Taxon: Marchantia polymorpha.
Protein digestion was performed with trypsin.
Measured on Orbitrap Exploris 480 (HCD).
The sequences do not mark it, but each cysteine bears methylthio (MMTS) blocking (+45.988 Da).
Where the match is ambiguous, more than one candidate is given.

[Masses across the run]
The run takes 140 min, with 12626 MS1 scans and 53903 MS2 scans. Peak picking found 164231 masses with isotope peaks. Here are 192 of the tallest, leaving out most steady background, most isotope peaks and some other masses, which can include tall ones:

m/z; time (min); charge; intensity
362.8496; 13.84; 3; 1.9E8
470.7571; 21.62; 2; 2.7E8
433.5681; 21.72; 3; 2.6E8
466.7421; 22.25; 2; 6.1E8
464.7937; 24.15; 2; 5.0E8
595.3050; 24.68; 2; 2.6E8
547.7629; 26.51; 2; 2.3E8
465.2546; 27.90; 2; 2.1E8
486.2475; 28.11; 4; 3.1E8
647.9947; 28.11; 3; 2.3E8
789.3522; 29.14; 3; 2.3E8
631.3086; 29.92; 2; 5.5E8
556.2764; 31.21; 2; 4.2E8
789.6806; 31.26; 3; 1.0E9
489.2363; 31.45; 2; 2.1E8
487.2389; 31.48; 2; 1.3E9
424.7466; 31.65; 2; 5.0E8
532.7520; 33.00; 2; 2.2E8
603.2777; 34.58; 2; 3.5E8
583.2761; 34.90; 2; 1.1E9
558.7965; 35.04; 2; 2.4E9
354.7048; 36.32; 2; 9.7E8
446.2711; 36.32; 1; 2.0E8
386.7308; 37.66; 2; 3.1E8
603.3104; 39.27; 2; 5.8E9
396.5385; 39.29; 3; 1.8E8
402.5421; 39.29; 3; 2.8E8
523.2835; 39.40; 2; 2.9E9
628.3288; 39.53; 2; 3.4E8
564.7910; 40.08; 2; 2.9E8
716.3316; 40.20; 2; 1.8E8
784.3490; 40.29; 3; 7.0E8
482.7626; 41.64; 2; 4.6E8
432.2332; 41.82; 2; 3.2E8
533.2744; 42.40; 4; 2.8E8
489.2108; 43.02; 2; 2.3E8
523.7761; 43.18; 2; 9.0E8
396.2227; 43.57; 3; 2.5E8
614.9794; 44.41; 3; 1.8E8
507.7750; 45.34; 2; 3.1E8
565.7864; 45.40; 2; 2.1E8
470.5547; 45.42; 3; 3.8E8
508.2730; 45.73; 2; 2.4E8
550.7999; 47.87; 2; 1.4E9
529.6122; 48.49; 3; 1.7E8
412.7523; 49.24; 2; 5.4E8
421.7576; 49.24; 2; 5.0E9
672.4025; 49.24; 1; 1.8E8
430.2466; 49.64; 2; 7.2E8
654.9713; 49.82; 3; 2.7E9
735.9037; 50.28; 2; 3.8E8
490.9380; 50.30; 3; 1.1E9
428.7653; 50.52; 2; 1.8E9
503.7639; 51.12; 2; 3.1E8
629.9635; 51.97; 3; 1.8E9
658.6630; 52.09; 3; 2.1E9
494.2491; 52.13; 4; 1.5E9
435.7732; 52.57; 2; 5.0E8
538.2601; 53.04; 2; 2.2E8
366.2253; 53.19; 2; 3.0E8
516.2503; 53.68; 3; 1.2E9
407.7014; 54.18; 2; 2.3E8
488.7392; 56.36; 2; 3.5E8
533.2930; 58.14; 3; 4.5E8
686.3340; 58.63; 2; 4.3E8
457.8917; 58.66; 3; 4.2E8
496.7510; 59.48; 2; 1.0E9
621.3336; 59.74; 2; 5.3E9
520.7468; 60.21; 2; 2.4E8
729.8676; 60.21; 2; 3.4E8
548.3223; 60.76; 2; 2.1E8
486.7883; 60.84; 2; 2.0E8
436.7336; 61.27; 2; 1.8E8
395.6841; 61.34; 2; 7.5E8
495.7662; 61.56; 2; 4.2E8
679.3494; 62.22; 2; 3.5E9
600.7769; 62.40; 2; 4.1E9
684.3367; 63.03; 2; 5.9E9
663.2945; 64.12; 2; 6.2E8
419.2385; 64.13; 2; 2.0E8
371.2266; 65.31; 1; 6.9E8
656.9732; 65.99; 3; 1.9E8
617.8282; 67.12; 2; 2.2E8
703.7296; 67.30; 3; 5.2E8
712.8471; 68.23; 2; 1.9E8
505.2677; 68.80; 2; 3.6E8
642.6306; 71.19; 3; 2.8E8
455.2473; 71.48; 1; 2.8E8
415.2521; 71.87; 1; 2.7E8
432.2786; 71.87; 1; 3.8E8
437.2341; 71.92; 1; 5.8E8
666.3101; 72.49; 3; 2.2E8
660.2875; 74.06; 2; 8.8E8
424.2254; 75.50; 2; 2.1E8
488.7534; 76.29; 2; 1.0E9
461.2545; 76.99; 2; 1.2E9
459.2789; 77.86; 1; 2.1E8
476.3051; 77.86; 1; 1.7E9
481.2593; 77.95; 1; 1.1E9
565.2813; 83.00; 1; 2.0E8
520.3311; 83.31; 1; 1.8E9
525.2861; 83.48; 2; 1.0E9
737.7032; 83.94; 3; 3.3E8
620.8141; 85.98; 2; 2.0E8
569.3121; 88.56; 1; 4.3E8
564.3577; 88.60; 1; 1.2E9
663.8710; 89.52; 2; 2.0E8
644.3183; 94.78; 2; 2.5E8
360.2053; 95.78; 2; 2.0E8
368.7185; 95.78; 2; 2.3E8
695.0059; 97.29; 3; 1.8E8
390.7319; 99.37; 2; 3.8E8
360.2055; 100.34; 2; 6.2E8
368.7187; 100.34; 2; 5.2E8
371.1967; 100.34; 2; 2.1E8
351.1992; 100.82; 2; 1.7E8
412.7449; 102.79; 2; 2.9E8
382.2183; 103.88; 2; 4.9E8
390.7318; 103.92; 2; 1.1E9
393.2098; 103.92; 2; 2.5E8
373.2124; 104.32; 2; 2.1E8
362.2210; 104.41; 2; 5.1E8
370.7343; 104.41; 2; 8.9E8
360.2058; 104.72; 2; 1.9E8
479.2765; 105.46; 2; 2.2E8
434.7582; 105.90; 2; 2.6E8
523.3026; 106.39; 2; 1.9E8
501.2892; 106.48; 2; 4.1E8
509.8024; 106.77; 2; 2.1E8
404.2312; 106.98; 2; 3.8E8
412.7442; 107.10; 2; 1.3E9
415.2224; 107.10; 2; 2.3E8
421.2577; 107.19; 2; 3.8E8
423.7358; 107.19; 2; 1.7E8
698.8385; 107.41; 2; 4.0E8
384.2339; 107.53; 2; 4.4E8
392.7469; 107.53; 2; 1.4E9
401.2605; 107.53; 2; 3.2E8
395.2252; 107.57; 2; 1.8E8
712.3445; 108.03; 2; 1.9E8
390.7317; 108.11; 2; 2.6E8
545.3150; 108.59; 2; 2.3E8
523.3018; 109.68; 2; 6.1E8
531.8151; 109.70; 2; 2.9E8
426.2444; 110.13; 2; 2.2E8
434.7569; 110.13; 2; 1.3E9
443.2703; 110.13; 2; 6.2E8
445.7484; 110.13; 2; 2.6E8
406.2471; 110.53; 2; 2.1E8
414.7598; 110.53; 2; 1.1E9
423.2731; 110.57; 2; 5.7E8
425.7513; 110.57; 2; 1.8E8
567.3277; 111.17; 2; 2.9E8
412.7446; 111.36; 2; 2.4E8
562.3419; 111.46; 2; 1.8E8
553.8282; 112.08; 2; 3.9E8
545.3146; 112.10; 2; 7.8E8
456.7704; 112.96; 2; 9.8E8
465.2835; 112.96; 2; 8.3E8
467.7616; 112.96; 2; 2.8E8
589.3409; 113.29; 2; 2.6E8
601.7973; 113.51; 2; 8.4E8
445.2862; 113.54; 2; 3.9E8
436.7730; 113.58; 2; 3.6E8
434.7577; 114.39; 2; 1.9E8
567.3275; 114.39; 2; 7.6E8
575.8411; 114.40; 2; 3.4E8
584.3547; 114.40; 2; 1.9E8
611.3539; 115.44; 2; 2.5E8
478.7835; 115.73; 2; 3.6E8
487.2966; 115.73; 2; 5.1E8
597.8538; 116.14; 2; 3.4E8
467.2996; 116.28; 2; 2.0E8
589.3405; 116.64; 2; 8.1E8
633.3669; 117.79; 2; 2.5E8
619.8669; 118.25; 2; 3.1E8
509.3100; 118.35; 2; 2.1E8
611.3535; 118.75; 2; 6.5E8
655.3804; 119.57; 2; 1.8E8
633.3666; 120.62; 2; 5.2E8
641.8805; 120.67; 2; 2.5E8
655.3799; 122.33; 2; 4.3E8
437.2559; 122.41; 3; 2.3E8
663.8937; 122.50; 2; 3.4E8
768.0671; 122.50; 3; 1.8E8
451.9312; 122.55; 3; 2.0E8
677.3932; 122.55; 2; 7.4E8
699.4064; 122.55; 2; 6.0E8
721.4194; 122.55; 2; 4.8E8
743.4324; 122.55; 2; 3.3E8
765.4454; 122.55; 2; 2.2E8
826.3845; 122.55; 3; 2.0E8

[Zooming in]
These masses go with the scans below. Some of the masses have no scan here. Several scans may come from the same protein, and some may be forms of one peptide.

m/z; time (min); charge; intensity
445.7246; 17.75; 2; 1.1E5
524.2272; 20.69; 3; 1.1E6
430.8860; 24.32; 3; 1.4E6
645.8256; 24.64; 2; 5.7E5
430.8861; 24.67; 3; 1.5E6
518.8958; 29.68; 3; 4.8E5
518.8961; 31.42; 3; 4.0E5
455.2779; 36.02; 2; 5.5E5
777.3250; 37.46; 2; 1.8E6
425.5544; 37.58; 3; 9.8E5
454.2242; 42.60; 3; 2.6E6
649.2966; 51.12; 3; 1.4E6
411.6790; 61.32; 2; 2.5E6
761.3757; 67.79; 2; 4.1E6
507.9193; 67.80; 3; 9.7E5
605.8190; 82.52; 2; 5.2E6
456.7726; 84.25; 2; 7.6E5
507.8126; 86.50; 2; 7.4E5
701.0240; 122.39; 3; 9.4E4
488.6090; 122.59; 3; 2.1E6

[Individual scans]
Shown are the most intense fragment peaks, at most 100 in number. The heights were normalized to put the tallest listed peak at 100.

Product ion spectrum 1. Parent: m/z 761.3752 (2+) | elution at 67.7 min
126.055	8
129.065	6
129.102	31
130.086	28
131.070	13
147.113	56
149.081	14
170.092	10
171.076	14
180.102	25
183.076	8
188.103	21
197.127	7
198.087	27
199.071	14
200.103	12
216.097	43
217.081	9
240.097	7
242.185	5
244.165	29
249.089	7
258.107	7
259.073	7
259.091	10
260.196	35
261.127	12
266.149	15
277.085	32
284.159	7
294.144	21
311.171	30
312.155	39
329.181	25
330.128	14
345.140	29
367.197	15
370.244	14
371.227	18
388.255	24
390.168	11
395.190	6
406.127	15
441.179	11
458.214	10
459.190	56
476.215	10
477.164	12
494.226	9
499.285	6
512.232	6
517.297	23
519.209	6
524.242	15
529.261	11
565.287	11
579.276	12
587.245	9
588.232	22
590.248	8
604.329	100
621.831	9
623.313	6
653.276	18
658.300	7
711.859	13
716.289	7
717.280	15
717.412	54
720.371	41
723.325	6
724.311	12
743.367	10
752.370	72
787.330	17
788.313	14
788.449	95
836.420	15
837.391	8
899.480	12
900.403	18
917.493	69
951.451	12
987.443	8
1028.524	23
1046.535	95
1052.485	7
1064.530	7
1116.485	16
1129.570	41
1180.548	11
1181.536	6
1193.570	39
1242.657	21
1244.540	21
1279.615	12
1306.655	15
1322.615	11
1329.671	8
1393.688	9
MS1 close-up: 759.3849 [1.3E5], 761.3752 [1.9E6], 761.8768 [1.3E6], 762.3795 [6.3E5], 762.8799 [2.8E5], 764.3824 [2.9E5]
Peak annotations: 147.113 = y1 | 260.196 = y2 | 388.255 = y3 | 517.297 = y4 | 604.329 = y5 | 717.412 = y6 | 788.449 = y7 | 917.493 = y8 | 1046.535 = y9 | 1193.570 = y10 | 1306.655 = y11 | 1393.688 = y12 | 216.097 = b2 | 329.181 = b3 | 476.215 = b4 | 129.102 = y1-H2O | 130.086 = y1-NH3 | 242.185 = y2-H2O | 370.244 = y3-H2O | 371.227 = y3-NH3 | 499.285 = y4-H2O | 899.480 = y8-H2O | 1028.524 = y9-H2O | 1129.570 = y10-CH4SO | 1242.657 = y11-CH4SO | 198.087 = b2-H2O | 199.071 = b2-NH3 | 311.171 = b3-H2O | 312.155 = b3-NH3 | 459.190 = b4-NH3 | 587.245 = b5-H2O | 588.232 = b5-NH3 | 716.289 = b6-H2O | 717.280 = b6-NH3 | 787.330 = b7-H2O | 788.313 = b7-NH3 | 900.403 = b8-H2O | 987.443 = b9-H2O | 1116.485 = b10-H2O | 1244.540 = b11-H2O | 188.103 = a2 | 752.370 = parent-H2O++ | 217.081 = internal SE | 240.097 = internal EQ-H2O | 249.089 = internal M(+15.99)E-CO | 258.107 = internal EQ | 259.073 = internal M(+15.99)E-H2O | 259.091 = internal EE | 261.127 = internal LM(+15.99) | 277.085 = internal M(+15.99)E | 330.128 = internal EEA | 345.140 = internal SEQ | 390.168 = internal LM(+15.99)E | 406.127 = internal M(+15.99)EE | 477.164 = internal M(+15.99)EEA | 519.209 = internal LM(+15.99)EE
Best match: QSLM(+15.99)EEALSEQIK (secure)
From: Eukaryotic translation initiation factor 3 subunit A (Mp_4g02610, A0AAF6B5K3)

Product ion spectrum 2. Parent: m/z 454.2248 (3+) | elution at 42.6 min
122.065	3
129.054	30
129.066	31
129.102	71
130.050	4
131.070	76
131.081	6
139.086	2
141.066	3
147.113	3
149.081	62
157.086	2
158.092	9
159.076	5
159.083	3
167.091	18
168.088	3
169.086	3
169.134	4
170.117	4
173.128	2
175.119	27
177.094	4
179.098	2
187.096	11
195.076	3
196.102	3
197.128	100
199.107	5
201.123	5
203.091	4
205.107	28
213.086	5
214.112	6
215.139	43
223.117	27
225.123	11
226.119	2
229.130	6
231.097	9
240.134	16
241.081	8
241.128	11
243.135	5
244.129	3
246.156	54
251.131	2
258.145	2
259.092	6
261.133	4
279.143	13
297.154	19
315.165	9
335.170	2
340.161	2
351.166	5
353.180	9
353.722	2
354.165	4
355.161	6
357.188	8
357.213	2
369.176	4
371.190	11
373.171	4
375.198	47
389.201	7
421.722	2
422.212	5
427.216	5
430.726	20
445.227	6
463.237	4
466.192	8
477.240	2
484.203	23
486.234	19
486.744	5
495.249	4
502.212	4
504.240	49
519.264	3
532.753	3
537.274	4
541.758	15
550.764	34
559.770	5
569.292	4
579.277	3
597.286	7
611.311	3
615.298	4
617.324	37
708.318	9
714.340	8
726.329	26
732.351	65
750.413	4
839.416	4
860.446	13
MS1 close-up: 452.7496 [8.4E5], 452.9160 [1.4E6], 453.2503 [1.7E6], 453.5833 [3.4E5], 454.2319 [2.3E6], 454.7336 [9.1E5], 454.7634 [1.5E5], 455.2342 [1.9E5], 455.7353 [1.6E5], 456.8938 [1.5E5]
Peak annotations: 175.119 = y1 | 246.156 = y2 | 375.198 = y3 | 504.240 = y4 | 617.324 = y5 | 732.351 = y6 | 860.446 = y7 | 430.726 = y7++ | 495.249 = y8++ | 559.770 = y9++ | 243.135 = b2 | 158.092 = y1-NH3 | 229.130 = y2-NH3 | 357.188 = y3-H2O | 179.098 = y3-H2O++ | 486.234 = y4-H2O | 714.340 = y6-H2O | 421.722 = y7-H2O++ | 422.212 = y7-NH3++ | 550.764 = y9-H2O++ | 225.123 = b2-H2O | 354.165 = b3-H2O | 726.329 = b6-H2O | 839.416 = b7-H2O | 215.139 = a2 | 355.161 = internal EKD-H2O | 357.213 = internal KDL | 373.171 = internal EKD | 502.212 = internal EEKD
Best match: EIEEKDLEEAR (secure)
From: Eukaryotic translation initiation factor 3 subunit A (Mp_4g02610, A0AAF6B5K3)

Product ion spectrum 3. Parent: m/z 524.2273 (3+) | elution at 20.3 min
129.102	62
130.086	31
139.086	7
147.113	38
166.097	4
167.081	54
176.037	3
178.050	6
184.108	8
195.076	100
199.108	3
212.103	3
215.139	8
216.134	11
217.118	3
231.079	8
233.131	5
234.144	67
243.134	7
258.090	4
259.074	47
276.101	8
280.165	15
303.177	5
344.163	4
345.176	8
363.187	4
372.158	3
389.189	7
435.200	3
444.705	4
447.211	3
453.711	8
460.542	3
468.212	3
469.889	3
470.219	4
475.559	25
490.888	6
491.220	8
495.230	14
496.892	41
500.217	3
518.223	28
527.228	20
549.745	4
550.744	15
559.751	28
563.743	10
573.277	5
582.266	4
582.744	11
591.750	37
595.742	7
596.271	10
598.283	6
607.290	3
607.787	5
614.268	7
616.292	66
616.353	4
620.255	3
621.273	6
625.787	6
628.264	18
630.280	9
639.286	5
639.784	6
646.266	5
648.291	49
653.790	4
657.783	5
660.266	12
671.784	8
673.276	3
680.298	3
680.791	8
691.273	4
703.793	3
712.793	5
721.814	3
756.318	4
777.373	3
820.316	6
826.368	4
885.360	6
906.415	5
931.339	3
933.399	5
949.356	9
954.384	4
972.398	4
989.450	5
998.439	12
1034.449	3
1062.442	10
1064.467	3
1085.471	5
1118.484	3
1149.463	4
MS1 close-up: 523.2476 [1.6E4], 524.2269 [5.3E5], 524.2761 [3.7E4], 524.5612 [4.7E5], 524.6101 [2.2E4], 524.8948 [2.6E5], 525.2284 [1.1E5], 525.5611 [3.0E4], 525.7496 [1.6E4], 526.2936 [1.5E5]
Peak annotations: 147.113 = y1 | 234.144 = y2 | 363.187 = y3 | 621.273 = y5 | 777.373 = y6 | 906.415 = y7 | 453.711 = y7++ | 527.228 = y8++ | 591.750 = y9++ | 648.291 = y10++ | 721.814 = y11++ | 276.101 = b2 | 518.223 = b4 | 712.793 = b11++ | 129.102 = y1-H2O | 130.086 = y1-NH3 | 216.134 = y2-H2O | 217.118 = y2-NH3 | 345.176 = y3-H2O | 444.705 = y7-H2O++ | 989.450 = y8-CH4SO | 495.230 = y8-CH4SO++ | 559.751 = y9-CH4SO++ | 582.744 = y9-H2O++ | 616.292 = y10-CH4SO++ | 639.286 = y10-H2O++ | 639.784 = y10-NH3++ | 212.103 = b2-CH4SO | 258.090 = b2-H2O | 259.074 = b2-NH3 | 372.158 = b3-NH3 | 500.217 = b4-H2O | 595.742 = b9-H2O++ | 660.266 = b10-H2O++
Best match: QM(+15.99)LEM(+15.99)EREEESK (secure)
From: Eukaryotic translation initiation factor 3 subunit A (Mp_4g02610, A0AAF6B5K3)

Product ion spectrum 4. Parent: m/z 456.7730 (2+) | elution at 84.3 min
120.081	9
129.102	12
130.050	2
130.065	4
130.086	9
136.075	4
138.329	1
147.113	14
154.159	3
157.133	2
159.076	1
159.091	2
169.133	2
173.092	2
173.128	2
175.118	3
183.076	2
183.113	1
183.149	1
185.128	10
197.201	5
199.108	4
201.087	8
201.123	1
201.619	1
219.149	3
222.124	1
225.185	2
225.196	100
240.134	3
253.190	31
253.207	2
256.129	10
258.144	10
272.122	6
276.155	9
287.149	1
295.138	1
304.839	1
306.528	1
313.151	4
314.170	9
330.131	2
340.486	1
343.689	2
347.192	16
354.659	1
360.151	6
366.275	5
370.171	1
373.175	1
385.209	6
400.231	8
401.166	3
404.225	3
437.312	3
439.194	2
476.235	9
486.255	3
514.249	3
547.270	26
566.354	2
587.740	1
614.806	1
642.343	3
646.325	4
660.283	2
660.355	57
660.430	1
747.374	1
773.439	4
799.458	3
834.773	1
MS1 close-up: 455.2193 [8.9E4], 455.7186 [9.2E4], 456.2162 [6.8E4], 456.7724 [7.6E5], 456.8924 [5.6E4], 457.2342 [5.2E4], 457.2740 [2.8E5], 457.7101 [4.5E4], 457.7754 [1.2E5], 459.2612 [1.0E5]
Peak annotations: 147.113 = y1 | 276.155 = y2 | 347.192 = y3 | 476.235 = y4 | 547.270 = y5 | 660.355 = y6 | 773.439 = y7 | 253.190 = b2 | 366.275 = b3 | 437.312 = b4 | 566.354 = b5 | 129.102 = y1-H2O | 130.086 = y1-NH3 | 258.144 = y2-H2O | 642.343 = y6-H2O | 225.196 = a2 | 157.133 = internal LA-CO | 173.092 = internal AE-CO | 183.076 = internal AE-H2O | 185.128 = internal LA | 201.087 = internal AE | 272.122 = internal AEA | 314.170 = internal LAE | 330.131 = internal EAE | 385.209 = internal LAEA | 401.166 = internal AEAE
Best match: (+26.02)-LLLAEAEK (favoured)
From: Eukaryotic translation initiation factor 3 subunit A (Mp_4g02610, A0AAF6B5K3), if the peptide is right

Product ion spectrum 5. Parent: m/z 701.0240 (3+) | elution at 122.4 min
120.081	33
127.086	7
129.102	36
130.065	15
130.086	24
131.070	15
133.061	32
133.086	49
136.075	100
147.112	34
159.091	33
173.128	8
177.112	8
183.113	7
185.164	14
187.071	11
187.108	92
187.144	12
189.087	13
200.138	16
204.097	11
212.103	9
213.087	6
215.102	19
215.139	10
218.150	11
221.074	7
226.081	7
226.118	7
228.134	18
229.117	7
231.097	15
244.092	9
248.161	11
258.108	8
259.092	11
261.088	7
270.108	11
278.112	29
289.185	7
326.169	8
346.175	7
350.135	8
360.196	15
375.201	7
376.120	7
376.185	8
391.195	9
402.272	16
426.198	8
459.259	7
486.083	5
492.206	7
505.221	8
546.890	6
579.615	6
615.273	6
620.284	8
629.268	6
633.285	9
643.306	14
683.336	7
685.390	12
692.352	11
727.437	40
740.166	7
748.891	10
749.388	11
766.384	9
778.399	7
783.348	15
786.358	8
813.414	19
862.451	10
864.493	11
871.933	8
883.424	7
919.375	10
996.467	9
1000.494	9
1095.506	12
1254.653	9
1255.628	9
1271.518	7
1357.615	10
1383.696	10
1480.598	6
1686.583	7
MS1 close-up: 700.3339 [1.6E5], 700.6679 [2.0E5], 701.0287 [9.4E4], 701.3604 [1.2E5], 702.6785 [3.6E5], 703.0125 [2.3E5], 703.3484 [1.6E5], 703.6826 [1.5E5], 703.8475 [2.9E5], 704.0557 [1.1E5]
Peak annotations: 147.112 = y1 | 218.150 = y2 | 289.185 = y3 | 402.272 = y4 | 727.437 = y7 | 864.493 = y8 | 1254.653 = y11 | 1383.696 = y12 | 692.352 = y12++ | 748.891 = y13++ | 862.451 = y15++ | 215.102 = b2 | 492.206 = b4 | 129.102 = y1-H2O | 130.086 = y1-NH3 | 200.138 = y2-H2O | 683.336 = y12-H2O++ | 1357.615 = b11-NH3 | 187.108 = a2 | 326.169 = internal PLD | 391.195 = internal YNL | 120.081 = imm F | 136.075 = imm Y | 749.388 = y13++ 13C
Best match: DVYNLLENEFHPLDLAAK (secure)
From: Eukaryotic translation initiation factor 3 subunit A (Mp_4g02610, A0AAF6B5K3)

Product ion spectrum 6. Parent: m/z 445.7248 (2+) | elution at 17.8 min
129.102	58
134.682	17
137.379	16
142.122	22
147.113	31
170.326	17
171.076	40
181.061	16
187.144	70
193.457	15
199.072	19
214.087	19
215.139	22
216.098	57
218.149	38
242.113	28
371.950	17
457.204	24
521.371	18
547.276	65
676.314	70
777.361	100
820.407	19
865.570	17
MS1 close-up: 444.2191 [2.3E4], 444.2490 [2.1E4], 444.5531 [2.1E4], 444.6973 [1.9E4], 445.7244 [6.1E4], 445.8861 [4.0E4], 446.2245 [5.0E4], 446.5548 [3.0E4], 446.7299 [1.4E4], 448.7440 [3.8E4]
Peak annotations: 147.113 = y1 | 218.149 = y2 | 547.276 = y5 | 676.314 = y6 | 777.361 = y7 | 215.139 = b2 | 129.102 = y1-H2O | 187.144 = a2
Best match: LTEEAEAK (secure)
From: Eukaryotic translation initiation factor 3 subunit A (Mp_4g02610, A0AAF6B5K3)

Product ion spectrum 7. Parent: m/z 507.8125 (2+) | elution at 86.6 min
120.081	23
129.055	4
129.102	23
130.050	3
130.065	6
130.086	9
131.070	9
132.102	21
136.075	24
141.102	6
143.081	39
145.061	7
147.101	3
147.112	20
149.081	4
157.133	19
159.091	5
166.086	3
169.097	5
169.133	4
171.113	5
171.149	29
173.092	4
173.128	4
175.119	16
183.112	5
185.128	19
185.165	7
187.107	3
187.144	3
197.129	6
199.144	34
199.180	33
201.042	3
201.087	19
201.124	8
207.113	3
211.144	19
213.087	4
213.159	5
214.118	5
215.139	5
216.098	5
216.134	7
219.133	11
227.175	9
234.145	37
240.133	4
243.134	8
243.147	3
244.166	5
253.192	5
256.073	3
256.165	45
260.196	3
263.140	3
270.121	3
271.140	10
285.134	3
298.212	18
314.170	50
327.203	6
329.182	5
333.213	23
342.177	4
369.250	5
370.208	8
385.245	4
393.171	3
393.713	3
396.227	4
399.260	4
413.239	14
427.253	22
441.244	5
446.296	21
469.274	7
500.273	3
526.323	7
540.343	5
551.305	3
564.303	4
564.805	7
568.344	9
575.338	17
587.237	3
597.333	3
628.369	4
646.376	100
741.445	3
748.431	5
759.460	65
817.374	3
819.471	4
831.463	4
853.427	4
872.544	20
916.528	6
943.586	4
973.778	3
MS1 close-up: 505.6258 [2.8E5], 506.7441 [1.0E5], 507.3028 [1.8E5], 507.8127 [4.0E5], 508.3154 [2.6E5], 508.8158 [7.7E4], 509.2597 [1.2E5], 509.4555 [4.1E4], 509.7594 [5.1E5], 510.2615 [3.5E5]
Peak annotations: 147.112 = y1 | 234.145 = y2 | 333.213 = y3 | 446.296 = y4 | 575.338 = y5 | 646.376 = y6 | 759.460 = y7 | 872.544 = y8 | 943.586 = y9 | 143.081 = b2 | 256.165 = b3 | 369.250 = b4 | 129.102 = y1-H2O | 130.086 = y1-NH3 | 216.134 = y2-H2O | 628.369 = y6-H2O | 741.445 = y7-H2O | 298.212 = internal ALL | 314.170 = internal LAE | 413.239 = internal AELV | 427.253 = internal LLAE
Best match: AALLAELVSK (secure)
From: Eukaryotic translation initiation factor 3 subunit A (Mp_4g02610, A0AAF6B5K3)

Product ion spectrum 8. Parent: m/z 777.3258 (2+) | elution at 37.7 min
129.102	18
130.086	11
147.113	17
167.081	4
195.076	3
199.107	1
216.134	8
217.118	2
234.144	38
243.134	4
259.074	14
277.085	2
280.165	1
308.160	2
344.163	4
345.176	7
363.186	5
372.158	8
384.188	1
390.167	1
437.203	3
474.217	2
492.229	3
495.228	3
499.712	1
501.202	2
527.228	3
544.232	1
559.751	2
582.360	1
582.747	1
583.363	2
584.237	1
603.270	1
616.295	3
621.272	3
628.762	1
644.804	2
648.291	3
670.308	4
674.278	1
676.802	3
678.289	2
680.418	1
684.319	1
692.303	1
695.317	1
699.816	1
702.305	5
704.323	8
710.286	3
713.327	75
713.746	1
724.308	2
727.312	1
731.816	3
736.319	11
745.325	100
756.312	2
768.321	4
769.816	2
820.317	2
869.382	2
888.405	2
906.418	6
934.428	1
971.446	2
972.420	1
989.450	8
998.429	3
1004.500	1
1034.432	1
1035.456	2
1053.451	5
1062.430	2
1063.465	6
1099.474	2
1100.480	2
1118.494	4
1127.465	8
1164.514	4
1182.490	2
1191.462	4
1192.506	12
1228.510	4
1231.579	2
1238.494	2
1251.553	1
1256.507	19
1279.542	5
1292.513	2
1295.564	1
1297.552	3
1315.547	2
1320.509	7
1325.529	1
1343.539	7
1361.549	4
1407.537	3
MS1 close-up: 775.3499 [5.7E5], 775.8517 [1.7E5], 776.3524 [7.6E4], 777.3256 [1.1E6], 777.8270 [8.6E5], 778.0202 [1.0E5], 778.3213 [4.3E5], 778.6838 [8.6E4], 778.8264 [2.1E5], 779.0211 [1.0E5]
Against scan 3, this peptide measures about 17.02 Da lighter. Shared peaks include scan 3's y1, y2, y3, y5, y7, y8++ and y10++. Moved by the same mass: scan 3's b2 to 259.074, b4 to 501.202.
Peak annotations: 147.113 = y1 | 234.144 = y2 | 363.186 = y3 | 492.229 = y4 | 621.272 = y5 | 906.418 = y7 | 1053.451 = y8 | 527.228 = y8++ | 1182.490 = y9 | 648.291 = y10++ | 259.074 = b2 | 372.158 = b3 | 501.202 = b4 | 1062.430 = b8 | 1191.462 = b9 | 1320.509 = b10 | 1407.537 = b11 | 129.102 = y1-H2O | 130.086 = y1-NH3 | 216.134 = y2-H2O | 217.118 = y2-NH3 | 345.176 = y3-H2O | 474.217 = y4-H2O | 888.405 = y7-H2O | 989.450 = y8-CH4SO | 495.228 = y8-CH4SO++ | 1118.494 = y9-CH4SO | 582.747 = y9-H2O++ | 1231.579 = y10-CH4SO | 616.295 = y10-CH4SO++ | 195.076 = b2-CH4SO | 308.160 = b3-CH4SO | 437.203 = b4-CH4SO | 584.237 = b5-CH4SO | 869.382 = b7-CH4SO | 998.429 = b8-CH4SO | 1127.465 = b9-CH4SO | 1256.507 = b10-CH4SO | 1343.539 = b11-CH4SO | 344.163 = a3 | 1034.432 = a8 | 1292.513 = a10 | 745.325 = parent-CH4SO++ | 768.321 = parent-H2O++ | 390.167 = internal M(+15.99)LE | 544.232 = internal EREE
Best match: (-17.03)-QM(+15.99)LEM(+15.99)EREEESK (secure)
From: Eukaryotic translation initiation factor 3 subunit A (Mp_4g02610, A0AAF6B5K3)

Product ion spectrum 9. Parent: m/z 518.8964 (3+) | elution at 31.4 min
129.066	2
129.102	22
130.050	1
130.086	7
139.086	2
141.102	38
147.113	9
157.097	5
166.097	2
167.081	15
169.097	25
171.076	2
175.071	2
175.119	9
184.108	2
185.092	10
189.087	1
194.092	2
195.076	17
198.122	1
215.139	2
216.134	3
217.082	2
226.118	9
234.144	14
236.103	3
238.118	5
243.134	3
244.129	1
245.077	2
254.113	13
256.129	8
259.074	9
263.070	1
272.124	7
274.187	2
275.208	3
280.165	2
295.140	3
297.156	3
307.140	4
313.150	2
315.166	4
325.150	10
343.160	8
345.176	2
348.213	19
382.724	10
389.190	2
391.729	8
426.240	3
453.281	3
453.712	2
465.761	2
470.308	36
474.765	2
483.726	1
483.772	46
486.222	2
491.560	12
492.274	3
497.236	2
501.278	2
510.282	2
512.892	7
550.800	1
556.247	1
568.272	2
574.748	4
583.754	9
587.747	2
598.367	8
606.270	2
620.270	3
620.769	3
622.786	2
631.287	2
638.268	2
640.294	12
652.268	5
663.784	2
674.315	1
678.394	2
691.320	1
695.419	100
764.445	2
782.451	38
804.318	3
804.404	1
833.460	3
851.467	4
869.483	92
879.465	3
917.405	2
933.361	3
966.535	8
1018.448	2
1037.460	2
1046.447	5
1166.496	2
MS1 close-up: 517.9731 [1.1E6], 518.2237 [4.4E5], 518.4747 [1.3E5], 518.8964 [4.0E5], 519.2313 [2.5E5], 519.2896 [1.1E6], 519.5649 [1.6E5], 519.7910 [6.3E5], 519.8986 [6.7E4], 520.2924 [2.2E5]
Compared with scan 3, this peptide measures about 15.99 Da lighter. The peaks in common include that scan's y1, y2 and y7++. Shifted by that mass, divided by the ion's charge: that scan's y9++ to 583.754, y10++ to 640.294.
Peak annotations: 147.113 = y1 | 234.144 = y2 | 453.712 = y7++ | 1037.460 = y8 | 1166.496 = y9 | 583.754 = y9++ | 640.294 = y10++ | 389.190 = b3 | 129.102 = y1-H2O | 130.086 = y1-NH3 | 216.134 = y2-H2O | 345.176 = y3-H2O | 574.748 = y9-H2O++ | 631.287 = y10-H2O++ | 259.074 = b2-NH3 | 587.747 = b9-H2O++ | 652.268 = b10-H2O++ | 512.892 = parent-H2O+++
Best match: QM(+15.99)LEMEREEESK (probable)
From: Eukaryotic translation initiation factor 3 subunit A (Mp_4g02610, A0AAF6B5K3)
Likely also present: APSSPQPVVR (2+), giving 169.097 = b2 | 175.119 = y1 | 256.129 = b3 | 274.187 = y2 | 343.160 = b4 | 470.308 = y4 | 568.272 = b6 | 598.367 = y5 | 695.419 = y6 | 782.451 = y7 | 869.483 = y8 | 966.535 = y9

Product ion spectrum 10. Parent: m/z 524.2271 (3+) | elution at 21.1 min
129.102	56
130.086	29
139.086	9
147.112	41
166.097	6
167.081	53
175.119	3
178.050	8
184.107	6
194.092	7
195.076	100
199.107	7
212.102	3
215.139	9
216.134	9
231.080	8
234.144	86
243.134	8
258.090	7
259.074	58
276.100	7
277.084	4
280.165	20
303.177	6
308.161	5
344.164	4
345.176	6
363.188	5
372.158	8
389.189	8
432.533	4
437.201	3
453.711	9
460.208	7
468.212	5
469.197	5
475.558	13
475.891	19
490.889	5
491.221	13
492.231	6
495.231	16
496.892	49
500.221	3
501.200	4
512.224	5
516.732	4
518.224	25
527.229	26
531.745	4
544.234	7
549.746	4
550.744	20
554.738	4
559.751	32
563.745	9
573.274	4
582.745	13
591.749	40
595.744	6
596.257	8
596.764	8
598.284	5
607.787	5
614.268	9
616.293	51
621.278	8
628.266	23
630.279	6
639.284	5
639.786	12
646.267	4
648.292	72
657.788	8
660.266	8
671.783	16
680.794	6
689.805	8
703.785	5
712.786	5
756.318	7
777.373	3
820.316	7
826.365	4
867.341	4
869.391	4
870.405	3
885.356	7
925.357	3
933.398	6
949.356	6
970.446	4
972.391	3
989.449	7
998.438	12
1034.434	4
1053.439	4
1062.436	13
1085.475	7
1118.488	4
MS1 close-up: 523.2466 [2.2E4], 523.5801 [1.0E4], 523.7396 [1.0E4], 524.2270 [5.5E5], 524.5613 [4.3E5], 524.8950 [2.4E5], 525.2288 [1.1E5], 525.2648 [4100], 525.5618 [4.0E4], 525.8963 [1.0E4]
Same precursor as scan 3. Shared peaks include scan 3's y2, y3, y5, y6, y7++, y8++, y9++ and y10++.
Peak annotations: 147.112 = y1 | 234.144 = y2 | 363.188 = y3 | 492.231 = y4 | 621.278 = y5 | 777.373 = y6 | 453.711 = y7++ | 1053.439 = y8 | 527.229 = y8++ | 591.749 = y9++ | 648.292 = y10++ | 432.533 = y10+++ | 276.100 = b2 | 389.189 = b3 | 518.224 = b4 | 712.786 = b11++ | 129.102 = y1-H2O | 130.086 = y1-NH3 | 216.134 = y2-H2O | 345.176 = y3-H2O | 989.449 = y8-CH4SO | 495.231 = y8-CH4SO++ | 1118.488 = y9-CH4SO | 559.751 = y9-CH4SO++ | 582.745 = y9-H2O++ | 616.293 = y10-CH4SO++ | 639.284 = y10-H2O++ | 639.786 = y10-NH3++ | 212.102 = b2-CH4SO | 258.090 = b2-H2O | 259.074 = b2-NH3 | 372.158 = b3-NH3 | 500.221 = b4-H2O | 501.200 = b4-NH3 | 595.744 = b9-H2O++ | 660.266 = b10-H2O++ | 703.785 = b11-H2O++ | 215.139 = internal LE-CO | 243.134 = internal LE | 277.084 = internal EM(+15.99) | 544.234 = internal EREE
Best match: QM(+15.99)LEM(+15.99)EREEESK (secure)
From: Eukaryotic translation initiation factor 3 subunit A (Mp_4g02610, A0AAF6B5K3)

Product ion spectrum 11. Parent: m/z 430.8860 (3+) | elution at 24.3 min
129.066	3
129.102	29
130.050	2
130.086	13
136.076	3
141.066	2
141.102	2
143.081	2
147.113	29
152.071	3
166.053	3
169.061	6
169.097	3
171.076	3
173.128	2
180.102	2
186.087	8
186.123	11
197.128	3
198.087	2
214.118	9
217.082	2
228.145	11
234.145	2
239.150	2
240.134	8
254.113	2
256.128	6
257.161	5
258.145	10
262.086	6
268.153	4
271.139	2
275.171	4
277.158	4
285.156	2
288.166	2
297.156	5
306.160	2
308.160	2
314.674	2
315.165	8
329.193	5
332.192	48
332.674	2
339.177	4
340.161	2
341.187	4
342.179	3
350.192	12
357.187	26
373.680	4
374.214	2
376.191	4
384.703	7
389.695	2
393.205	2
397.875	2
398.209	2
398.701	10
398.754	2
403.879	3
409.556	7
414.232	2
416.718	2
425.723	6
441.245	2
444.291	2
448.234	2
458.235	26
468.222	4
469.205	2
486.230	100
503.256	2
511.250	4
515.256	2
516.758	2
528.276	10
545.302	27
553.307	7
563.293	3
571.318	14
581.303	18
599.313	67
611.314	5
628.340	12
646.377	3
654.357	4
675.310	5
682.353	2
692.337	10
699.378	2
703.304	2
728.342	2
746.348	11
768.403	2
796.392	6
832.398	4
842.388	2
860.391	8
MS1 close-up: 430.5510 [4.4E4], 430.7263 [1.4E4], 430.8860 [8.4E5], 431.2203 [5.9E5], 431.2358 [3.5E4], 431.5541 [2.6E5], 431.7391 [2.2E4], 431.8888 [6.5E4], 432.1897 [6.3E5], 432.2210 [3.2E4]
Peak annotations: 147.113 = y1 | 275.171 = y2 | 332.192 = y3 | 545.302 = y5 | 692.337 = y6 | 228.145 = b2 | 357.187 = b3 | 486.230 = b4 | 599.313 = b5 | 746.348 = b6 | 373.680 = b6++ | 860.391 = b7 | 129.102 = y1-H2O | 130.086 = y1-NH3 | 257.161 = y2-H2O | 258.145 = y2-NH3 | 315.165 = y3-NH3 | 414.232 = y4-NH3 | 528.276 = y5-NH3 | 628.340 = y6-CH4SO | 675.310 = y6-NH3 | 339.177 = b3-H2O | 340.161 = b3-NH3 | 468.222 = b4-H2O | 469.205 = b4-NH3 | 581.303 = b5-H2O | 682.353 = b6-CH4SO | 728.342 = b6-H2O | 796.392 = b7-CH4SO | 842.388 = b7-H2O | 329.193 = a3 | 458.235 = a4 | 571.318 = a5 | 832.398 = a7 | 409.556 = parent-CH4SO+++ | 186.087 = internal GQ | 186.123 = internal NV-CO | 214.118 = internal NV | 262.086 = internal M(+15.99)N | 271.139 = internal NVG | 285.156 = internal VGQ
Best match: RAEELM(+15.99)NVGQK (secure)
From: Eukaryotic translation initiation factor 3 subunit A (Mp_4g02610, A0AAF6B5K3)

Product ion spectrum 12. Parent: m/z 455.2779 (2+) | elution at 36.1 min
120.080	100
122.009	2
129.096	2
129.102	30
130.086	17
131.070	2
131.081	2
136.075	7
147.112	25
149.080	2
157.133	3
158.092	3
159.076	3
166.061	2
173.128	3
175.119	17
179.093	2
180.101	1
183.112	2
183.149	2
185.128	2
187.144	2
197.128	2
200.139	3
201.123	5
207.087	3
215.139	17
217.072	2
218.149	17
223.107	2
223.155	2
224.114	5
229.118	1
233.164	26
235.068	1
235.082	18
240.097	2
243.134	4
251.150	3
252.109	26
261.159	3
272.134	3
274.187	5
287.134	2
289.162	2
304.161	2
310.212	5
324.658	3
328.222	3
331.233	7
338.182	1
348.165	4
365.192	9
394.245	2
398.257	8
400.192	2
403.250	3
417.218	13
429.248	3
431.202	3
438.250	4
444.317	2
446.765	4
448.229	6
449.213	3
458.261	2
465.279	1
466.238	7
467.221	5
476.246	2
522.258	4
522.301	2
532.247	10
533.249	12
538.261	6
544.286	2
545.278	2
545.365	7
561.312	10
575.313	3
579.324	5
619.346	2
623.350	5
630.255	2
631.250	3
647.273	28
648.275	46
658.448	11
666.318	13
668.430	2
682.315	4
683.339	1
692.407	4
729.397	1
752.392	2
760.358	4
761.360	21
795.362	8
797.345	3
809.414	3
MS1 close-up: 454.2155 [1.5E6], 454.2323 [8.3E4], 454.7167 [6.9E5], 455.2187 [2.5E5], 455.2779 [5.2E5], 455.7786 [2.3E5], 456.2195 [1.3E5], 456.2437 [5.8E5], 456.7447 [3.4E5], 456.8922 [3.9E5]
Peak annotations: 147.112 = y1 | 218.149 = y2 | 331.233 = y3 | 444.317 = y4 | 545.365 = y5 | 658.448 = y6 | 398.257 = y7++ | 252.109 = b2 | 365.192 = b3 | 466.238 = b4 | 579.324 = b5 | 692.407 = b6 | 129.102 = y1-H2O | 130.086 = y1-NH3 | 200.139 = y2-H2O | 201.123 = y2-NH3 | 235.082 = b2-NH3 | 348.165 = b3-NH3 | 448.229 = b4-H2O | 449.213 = b4-NH3 | 561.312 = b5-H2O | 224.114 = a2 | 446.765 = parent-NH3++ | 310.212 = internal LTI-H2O | 328.222 = internal LTI | 465.279 = internal HLTI
Best match: NHLTILAK (secure)
From: Eukaryotic translation initiation factor 3 subunit A (Mp_4g02610, A0AAF6B5K3)
Likely also present: FLDDQNR (2+), giving 175.119 = y1 | 261.159 = b2 | 289.162 = y2 | 417.218 = y3 | 532.247 = y4 | 647.273 = y5 | 760.358 = y6

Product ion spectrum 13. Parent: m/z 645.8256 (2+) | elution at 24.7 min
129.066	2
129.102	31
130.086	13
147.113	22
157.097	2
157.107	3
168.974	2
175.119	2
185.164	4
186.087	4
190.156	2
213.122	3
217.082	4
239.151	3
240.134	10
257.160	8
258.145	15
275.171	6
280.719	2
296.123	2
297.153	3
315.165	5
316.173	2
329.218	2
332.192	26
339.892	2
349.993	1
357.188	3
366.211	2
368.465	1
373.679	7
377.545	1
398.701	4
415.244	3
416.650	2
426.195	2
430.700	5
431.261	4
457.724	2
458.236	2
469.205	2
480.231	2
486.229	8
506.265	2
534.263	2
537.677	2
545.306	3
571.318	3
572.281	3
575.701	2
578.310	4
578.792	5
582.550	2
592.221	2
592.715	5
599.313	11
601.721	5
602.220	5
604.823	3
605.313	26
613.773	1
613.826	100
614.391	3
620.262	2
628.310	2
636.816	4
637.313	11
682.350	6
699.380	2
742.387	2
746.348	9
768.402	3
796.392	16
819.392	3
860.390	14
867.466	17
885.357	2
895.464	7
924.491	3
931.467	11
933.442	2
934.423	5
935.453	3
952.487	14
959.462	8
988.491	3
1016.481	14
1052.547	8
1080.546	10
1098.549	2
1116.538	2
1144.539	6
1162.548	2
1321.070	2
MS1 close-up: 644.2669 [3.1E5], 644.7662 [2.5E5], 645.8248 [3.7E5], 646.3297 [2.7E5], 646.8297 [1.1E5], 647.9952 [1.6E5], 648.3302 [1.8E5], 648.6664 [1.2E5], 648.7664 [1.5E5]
The same neutral mass as scan 11, at another charge and at about the same time. The peaks in common include that scan's b5, b6, b6++, b7, y1, y2, y3 and y5.
Peak annotations: 147.113 = y1 | 275.171 = y2 | 332.192 = y3 | 431.261 = y4 | 545.306 = y5 | 357.188 = b3 | 486.229 = b4 | 599.313 = b5 | 746.348 = b6 | 373.679 = b6++ | 860.390 = b7 | 430.700 = b7++ | 959.462 = b8 | 480.231 = b8++ | 1016.481 = b9 | 1144.539 = b10 | 129.102 = y1-H2O | 130.086 = y1-NH3 | 257.160 = y2-H2O | 258.145 = y2-NH3 | 315.165 = y3-NH3 | 1116.538 = y10-H2O | 469.205 = b4-NH3 | 682.350 = b6-CH4SO | 796.392 = b7-CH4SO | 895.464 = b8-CH4SO | 952.487 = b9-CH4SO | 1080.546 = b10-CH4SO | 458.236 = a4 | 571.318 = a5 | 931.467 = a8 | 988.491 = a9 | 613.826 = parent-CH4SO++ | 636.816 = parent-H2O++ | 637.313 = parent-NH3++
Best match: RAEELM(+15.99)NVGQK (secure)
From: Eukaryotic translation initiation factor 3 subunit A (Mp_4g02610, A0AAF6B5K3)

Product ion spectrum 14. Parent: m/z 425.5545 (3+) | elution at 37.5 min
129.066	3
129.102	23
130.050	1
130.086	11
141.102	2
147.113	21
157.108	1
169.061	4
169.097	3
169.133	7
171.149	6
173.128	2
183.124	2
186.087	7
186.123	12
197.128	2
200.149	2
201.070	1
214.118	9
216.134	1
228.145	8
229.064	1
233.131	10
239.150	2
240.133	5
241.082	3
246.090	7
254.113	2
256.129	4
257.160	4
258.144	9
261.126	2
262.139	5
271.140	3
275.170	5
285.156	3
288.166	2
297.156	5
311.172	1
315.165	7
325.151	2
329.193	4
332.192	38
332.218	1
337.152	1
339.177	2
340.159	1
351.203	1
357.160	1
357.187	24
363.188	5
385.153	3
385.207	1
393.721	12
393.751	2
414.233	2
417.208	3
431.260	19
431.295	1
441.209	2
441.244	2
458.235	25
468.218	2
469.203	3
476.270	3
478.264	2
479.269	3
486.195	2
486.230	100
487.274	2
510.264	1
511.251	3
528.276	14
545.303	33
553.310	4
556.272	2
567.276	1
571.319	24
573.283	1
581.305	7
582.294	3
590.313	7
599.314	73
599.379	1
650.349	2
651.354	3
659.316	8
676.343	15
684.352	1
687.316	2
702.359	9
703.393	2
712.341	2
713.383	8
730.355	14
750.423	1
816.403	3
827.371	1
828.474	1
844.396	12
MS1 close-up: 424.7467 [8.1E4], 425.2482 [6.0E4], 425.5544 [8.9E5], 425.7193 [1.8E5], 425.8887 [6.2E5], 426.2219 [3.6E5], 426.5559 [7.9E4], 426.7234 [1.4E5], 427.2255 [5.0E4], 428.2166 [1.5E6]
Against scan 11, the neutral mass is about 15.99 Da lighter. Recurring here: that scan's b2, b3, b4, b5, y1, y2, y3 and y5. Moved by the same mass: scan 11's b6 to 730.355, b7 to 844.396, y6 to 676.343.
Peak annotations: 147.113 = y1 | 275.170 = y2 | 332.192 = y3 | 431.260 = y4 | 216.134 = y4++ | 545.303 = y5 | 676.343 = y6 | 228.145 = b2 | 357.187 = b3 | 486.230 = b4 | 599.314 = b5 | 730.355 = b6 | 844.396 = b7 | 129.102 = y1-H2O | 130.086 = y1-NH3 | 257.160 = y2-H2O | 258.144 = y2-NH3 | 315.165 = y3-NH3 | 414.233 = y4-NH3 | 528.276 = y5-NH3 | 659.316 = y6-NH3 | 339.177 = b3-H2O | 340.159 = b3-NH3 | 468.218 = b4-H2O | 469.203 = b4-NH3 | 581.305 = b5-H2O | 712.341 = b6-H2O | 827.371 = b7-NH3 | 200.149 = a2 | 329.193 = a3 | 458.235 = a4 | 571.319 = a5 | 702.359 = a6 | 816.403 = a7 | 186.087 = internal GQ | 186.123 = internal NV-CO | 214.118 = internal NV | 246.090 = internal MN | 271.140 = internal NVG | 285.156 = internal VGQ
Best match: RAEELMNVGQK (secure)
From: Eukaryotic translation initiation factor 3 subunit A (Mp_4g02610, A0AAF6B5K3)

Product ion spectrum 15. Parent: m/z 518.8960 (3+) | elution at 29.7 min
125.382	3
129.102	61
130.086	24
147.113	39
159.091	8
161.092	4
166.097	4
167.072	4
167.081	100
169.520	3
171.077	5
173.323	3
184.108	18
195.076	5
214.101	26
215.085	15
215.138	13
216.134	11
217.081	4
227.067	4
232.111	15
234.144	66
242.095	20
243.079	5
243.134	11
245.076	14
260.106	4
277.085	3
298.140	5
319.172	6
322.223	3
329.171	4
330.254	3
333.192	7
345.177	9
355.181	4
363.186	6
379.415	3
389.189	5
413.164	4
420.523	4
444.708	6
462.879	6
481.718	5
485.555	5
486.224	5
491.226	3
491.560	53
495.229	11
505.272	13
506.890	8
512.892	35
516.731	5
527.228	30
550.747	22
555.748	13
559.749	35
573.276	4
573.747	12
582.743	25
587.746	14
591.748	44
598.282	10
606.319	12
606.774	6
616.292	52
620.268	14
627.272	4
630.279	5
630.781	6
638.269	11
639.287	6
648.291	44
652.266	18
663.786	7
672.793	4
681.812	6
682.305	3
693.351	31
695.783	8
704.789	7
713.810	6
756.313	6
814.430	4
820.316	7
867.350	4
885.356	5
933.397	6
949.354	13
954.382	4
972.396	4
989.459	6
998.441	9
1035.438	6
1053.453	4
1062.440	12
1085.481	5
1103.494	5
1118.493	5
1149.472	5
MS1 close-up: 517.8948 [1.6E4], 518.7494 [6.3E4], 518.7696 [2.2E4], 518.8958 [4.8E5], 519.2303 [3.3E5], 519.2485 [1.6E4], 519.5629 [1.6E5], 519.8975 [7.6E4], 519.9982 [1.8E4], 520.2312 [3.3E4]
Against scan 10, this peptide measures about 15.99 Da lighter. Recurring here: scan 10's y1, y2, y3, y8, y8++, y9++ and y10++. Shifted by that mass, divided by the ion's charge: scan 10's b2 to 260.106, b11++ to 704.789.
Peak annotations: 147.113 = y1 | 234.144 = y2 | 363.186 = y3 | 389.189 = y6++ | 1053.453 = y8 | 527.228 = y8++ | 591.748 = y9++ | 648.291 = y10++ | 713.810 = y11++ | 260.106 = b2 | 704.789 = b11++ | 129.102 = y1-H2O | 130.086 = y1-NH3 | 216.134 = y2-H2O | 345.177 = y3-H2O | 444.708 = y7-H2O++ | 1035.438 = y8-H2O | 495.229 = y8-CH4SO++ | 1118.493 = y9-CH4SO | 559.749 = y9-CH4SO++ | 582.743 = y9-H2O++ | 616.292 = y10-CH4SO++ | 639.287 = y10-H2O++ | 681.812 = y11-CH4SO++ | 242.095 = b2-H2O | 243.079 = b2-NH3 | 355.181 = b3-H2O | 587.746 = b9-H2O++ | 652.266 = b10-H2O++ | 695.783 = b11-H2O++ | 232.111 = a2 | 512.892 = parent-H2O+++
Best match: QMLEM(+15.99)EREEESK (secure)
From: Eukaryotic translation initiation factor 3 subunit A (Mp_4g02610, A0AAF6B5K3)
Likely also present: EDVSTSVSGR (2+), giving 245.076 = b2 | 319.172 = y3 | 505.272 = y5 | 606.319 = y6 | 693.351 = y7

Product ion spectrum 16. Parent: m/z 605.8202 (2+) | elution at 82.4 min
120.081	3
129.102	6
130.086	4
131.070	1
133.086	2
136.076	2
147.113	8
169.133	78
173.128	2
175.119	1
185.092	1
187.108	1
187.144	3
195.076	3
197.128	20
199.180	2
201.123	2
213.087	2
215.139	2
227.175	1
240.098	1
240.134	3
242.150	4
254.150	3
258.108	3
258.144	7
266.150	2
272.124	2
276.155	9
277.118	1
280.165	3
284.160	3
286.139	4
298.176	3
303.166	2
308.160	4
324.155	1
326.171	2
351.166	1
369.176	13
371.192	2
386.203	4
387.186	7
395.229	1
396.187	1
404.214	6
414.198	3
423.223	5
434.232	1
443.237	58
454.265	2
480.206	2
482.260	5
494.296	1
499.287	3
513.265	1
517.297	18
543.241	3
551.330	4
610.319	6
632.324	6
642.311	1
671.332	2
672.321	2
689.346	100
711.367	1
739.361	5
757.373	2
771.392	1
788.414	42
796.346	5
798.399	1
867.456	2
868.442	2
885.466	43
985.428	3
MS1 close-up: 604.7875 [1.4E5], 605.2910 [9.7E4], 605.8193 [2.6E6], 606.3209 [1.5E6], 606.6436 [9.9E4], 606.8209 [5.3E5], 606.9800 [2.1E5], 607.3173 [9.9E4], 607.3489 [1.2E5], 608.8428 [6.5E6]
Peak annotations: 147.113 = y1 | 276.155 = y2 | 404.214 = y3 | 517.297 = y4 | 632.324 = y5 | 689.346 = y6 | 788.414 = y7 | 885.466 = y8 | 443.237 = y8++ | 213.087 = b2 | 326.171 = b3 | 423.223 = b4 | 129.102 = y1-H2O | 130.086 = y1-NH3 | 258.144 = y2-H2O | 386.203 = y3-H2O | 387.186 = y3-NH3 | 499.287 = y4-H2O | 671.332 = y6-H2O | 672.321 = y6-NH3 | 771.392 = y7-NH3 | 867.456 = y8-H2O | 868.442 = y8-NH3 | 434.232 = y8-H2O++ | 195.076 = b2-H2O | 308.160 = b3-H2O | 185.092 = a2 | 298.176 = a3 | 395.229 = a4 | 169.133 = internal PV-CO | 187.144 = internal TI-CO | 197.128 = internal PV | 215.139 = internal TI | 240.098 = internal QE-H2O | 242.150 = internal LQ | 254.150 = internal PVG | 258.108 = internal QE | 272.124 = internal VGD | 286.139 = internal GDL | 369.176 = internal PVGD | 371.192 = internal LQE | 414.198 = internal GDLQ | 482.260 = internal PVGDL | 610.319 = internal PVGDLQ
Best match: (-17.03)-QTIPVGDLQEK (secure)
From: Eukaryotic translation initiation factor 3 subunit A (Mp_4g02610, A0AAF6B5K3)

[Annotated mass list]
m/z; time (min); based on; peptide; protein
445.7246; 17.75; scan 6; LTEEAEAK; Eukaryotic translation initiation factor 3 subunit A (A0AAF6B5K3)
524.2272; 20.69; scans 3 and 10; QM(+15.99)LEM(+15.99)EREEESK; Eukaryotic translation initiation factor 3 subunit A (A0AAF6B5K3)
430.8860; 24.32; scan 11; RAEELM(+15.99)NVGQK; Eukaryotic translation initiation factor 3 subunit A (A0AAF6B5K3)
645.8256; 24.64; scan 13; RAEELM(+15.99)NVGQK; Eukaryotic translation initiation factor 3 subunit A (A0AAF6B5K3)
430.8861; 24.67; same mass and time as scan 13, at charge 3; RAEELM(+15.99)NVGQK; Eukaryotic translation initiation factor 3 subunit A (A0AAF6B5K3)
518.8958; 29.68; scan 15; QMLEM(+15.99)EREEESK; Eukaryotic translation initiation factor 3 subunit A (A0AAF6B5K3)
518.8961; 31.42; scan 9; QM(+15.99)LEMEREEESK; Eukaryotic translation initiation factor 3 subunit A (A0AAF6B5K3)
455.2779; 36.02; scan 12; NHLTILAK; Eukaryotic translation initiation factor 3 subunit A (A0AAF6B5K3)
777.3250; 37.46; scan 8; (-17.03)-QM(+15.99)LEM(+15.99)EREEESK; Eukaryotic translation initiation factor 3 subunit A (A0AAF6B5K3)
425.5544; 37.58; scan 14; RAEELMNVGQK; Eukaryotic translation initiation factor 3 subunit A (A0AAF6B5K3)
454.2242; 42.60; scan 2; EIEEKDLEEAR; Eukaryotic translation initiation factor 3 subunit A (A0AAF6B5K3)
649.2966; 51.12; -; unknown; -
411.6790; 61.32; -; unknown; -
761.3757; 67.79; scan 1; QSLM(+15.99)EEALSEQIK; Eukaryotic translation initiation factor 3 subunit A (A0AAF6B5K3)
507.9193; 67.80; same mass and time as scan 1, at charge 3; QSLM(+15.99)EEALSEQIK; Eukaryotic translation initiation factor 3 subunit A (A0AAF6B5K3)
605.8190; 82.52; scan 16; (-17.03)-QTIPVGDLQEK; Eukaryotic translation initiation factor 3 subunit A (A0AAF6B5K3)
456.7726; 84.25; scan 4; (+26.02)-LLLAEAEK (uncertain); Eukaryotic translation initiation factor 3 subunit A (A0AAF6B5K3), if the peptide is right
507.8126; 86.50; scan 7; AALLAELVSK; Eukaryotic translation initiation factor 3 subunit A (A0AAF6B5K3)
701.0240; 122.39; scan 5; DVYNLLENEFHPLDLAAK; Eukaryotic translation initiation factor 3 subunit A (A0AAF6B5K3)
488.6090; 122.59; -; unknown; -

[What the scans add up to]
- Scans 1, 2, 3, 5, 6, 7, 8, 9, 10, 11, 12, 13, 14, 15 and 16: 9 peptides of Eukaryotic translation initiation factor 3 subunit A (Mp_4g02610, A0AAF6B5K3). These scans cover residues 13-23, 373-382, 394-411, 518-525, 546-556, 581-592, 599-606, 623-633 and 663-675 of its 1094 residues. Scan 4 may belong here too.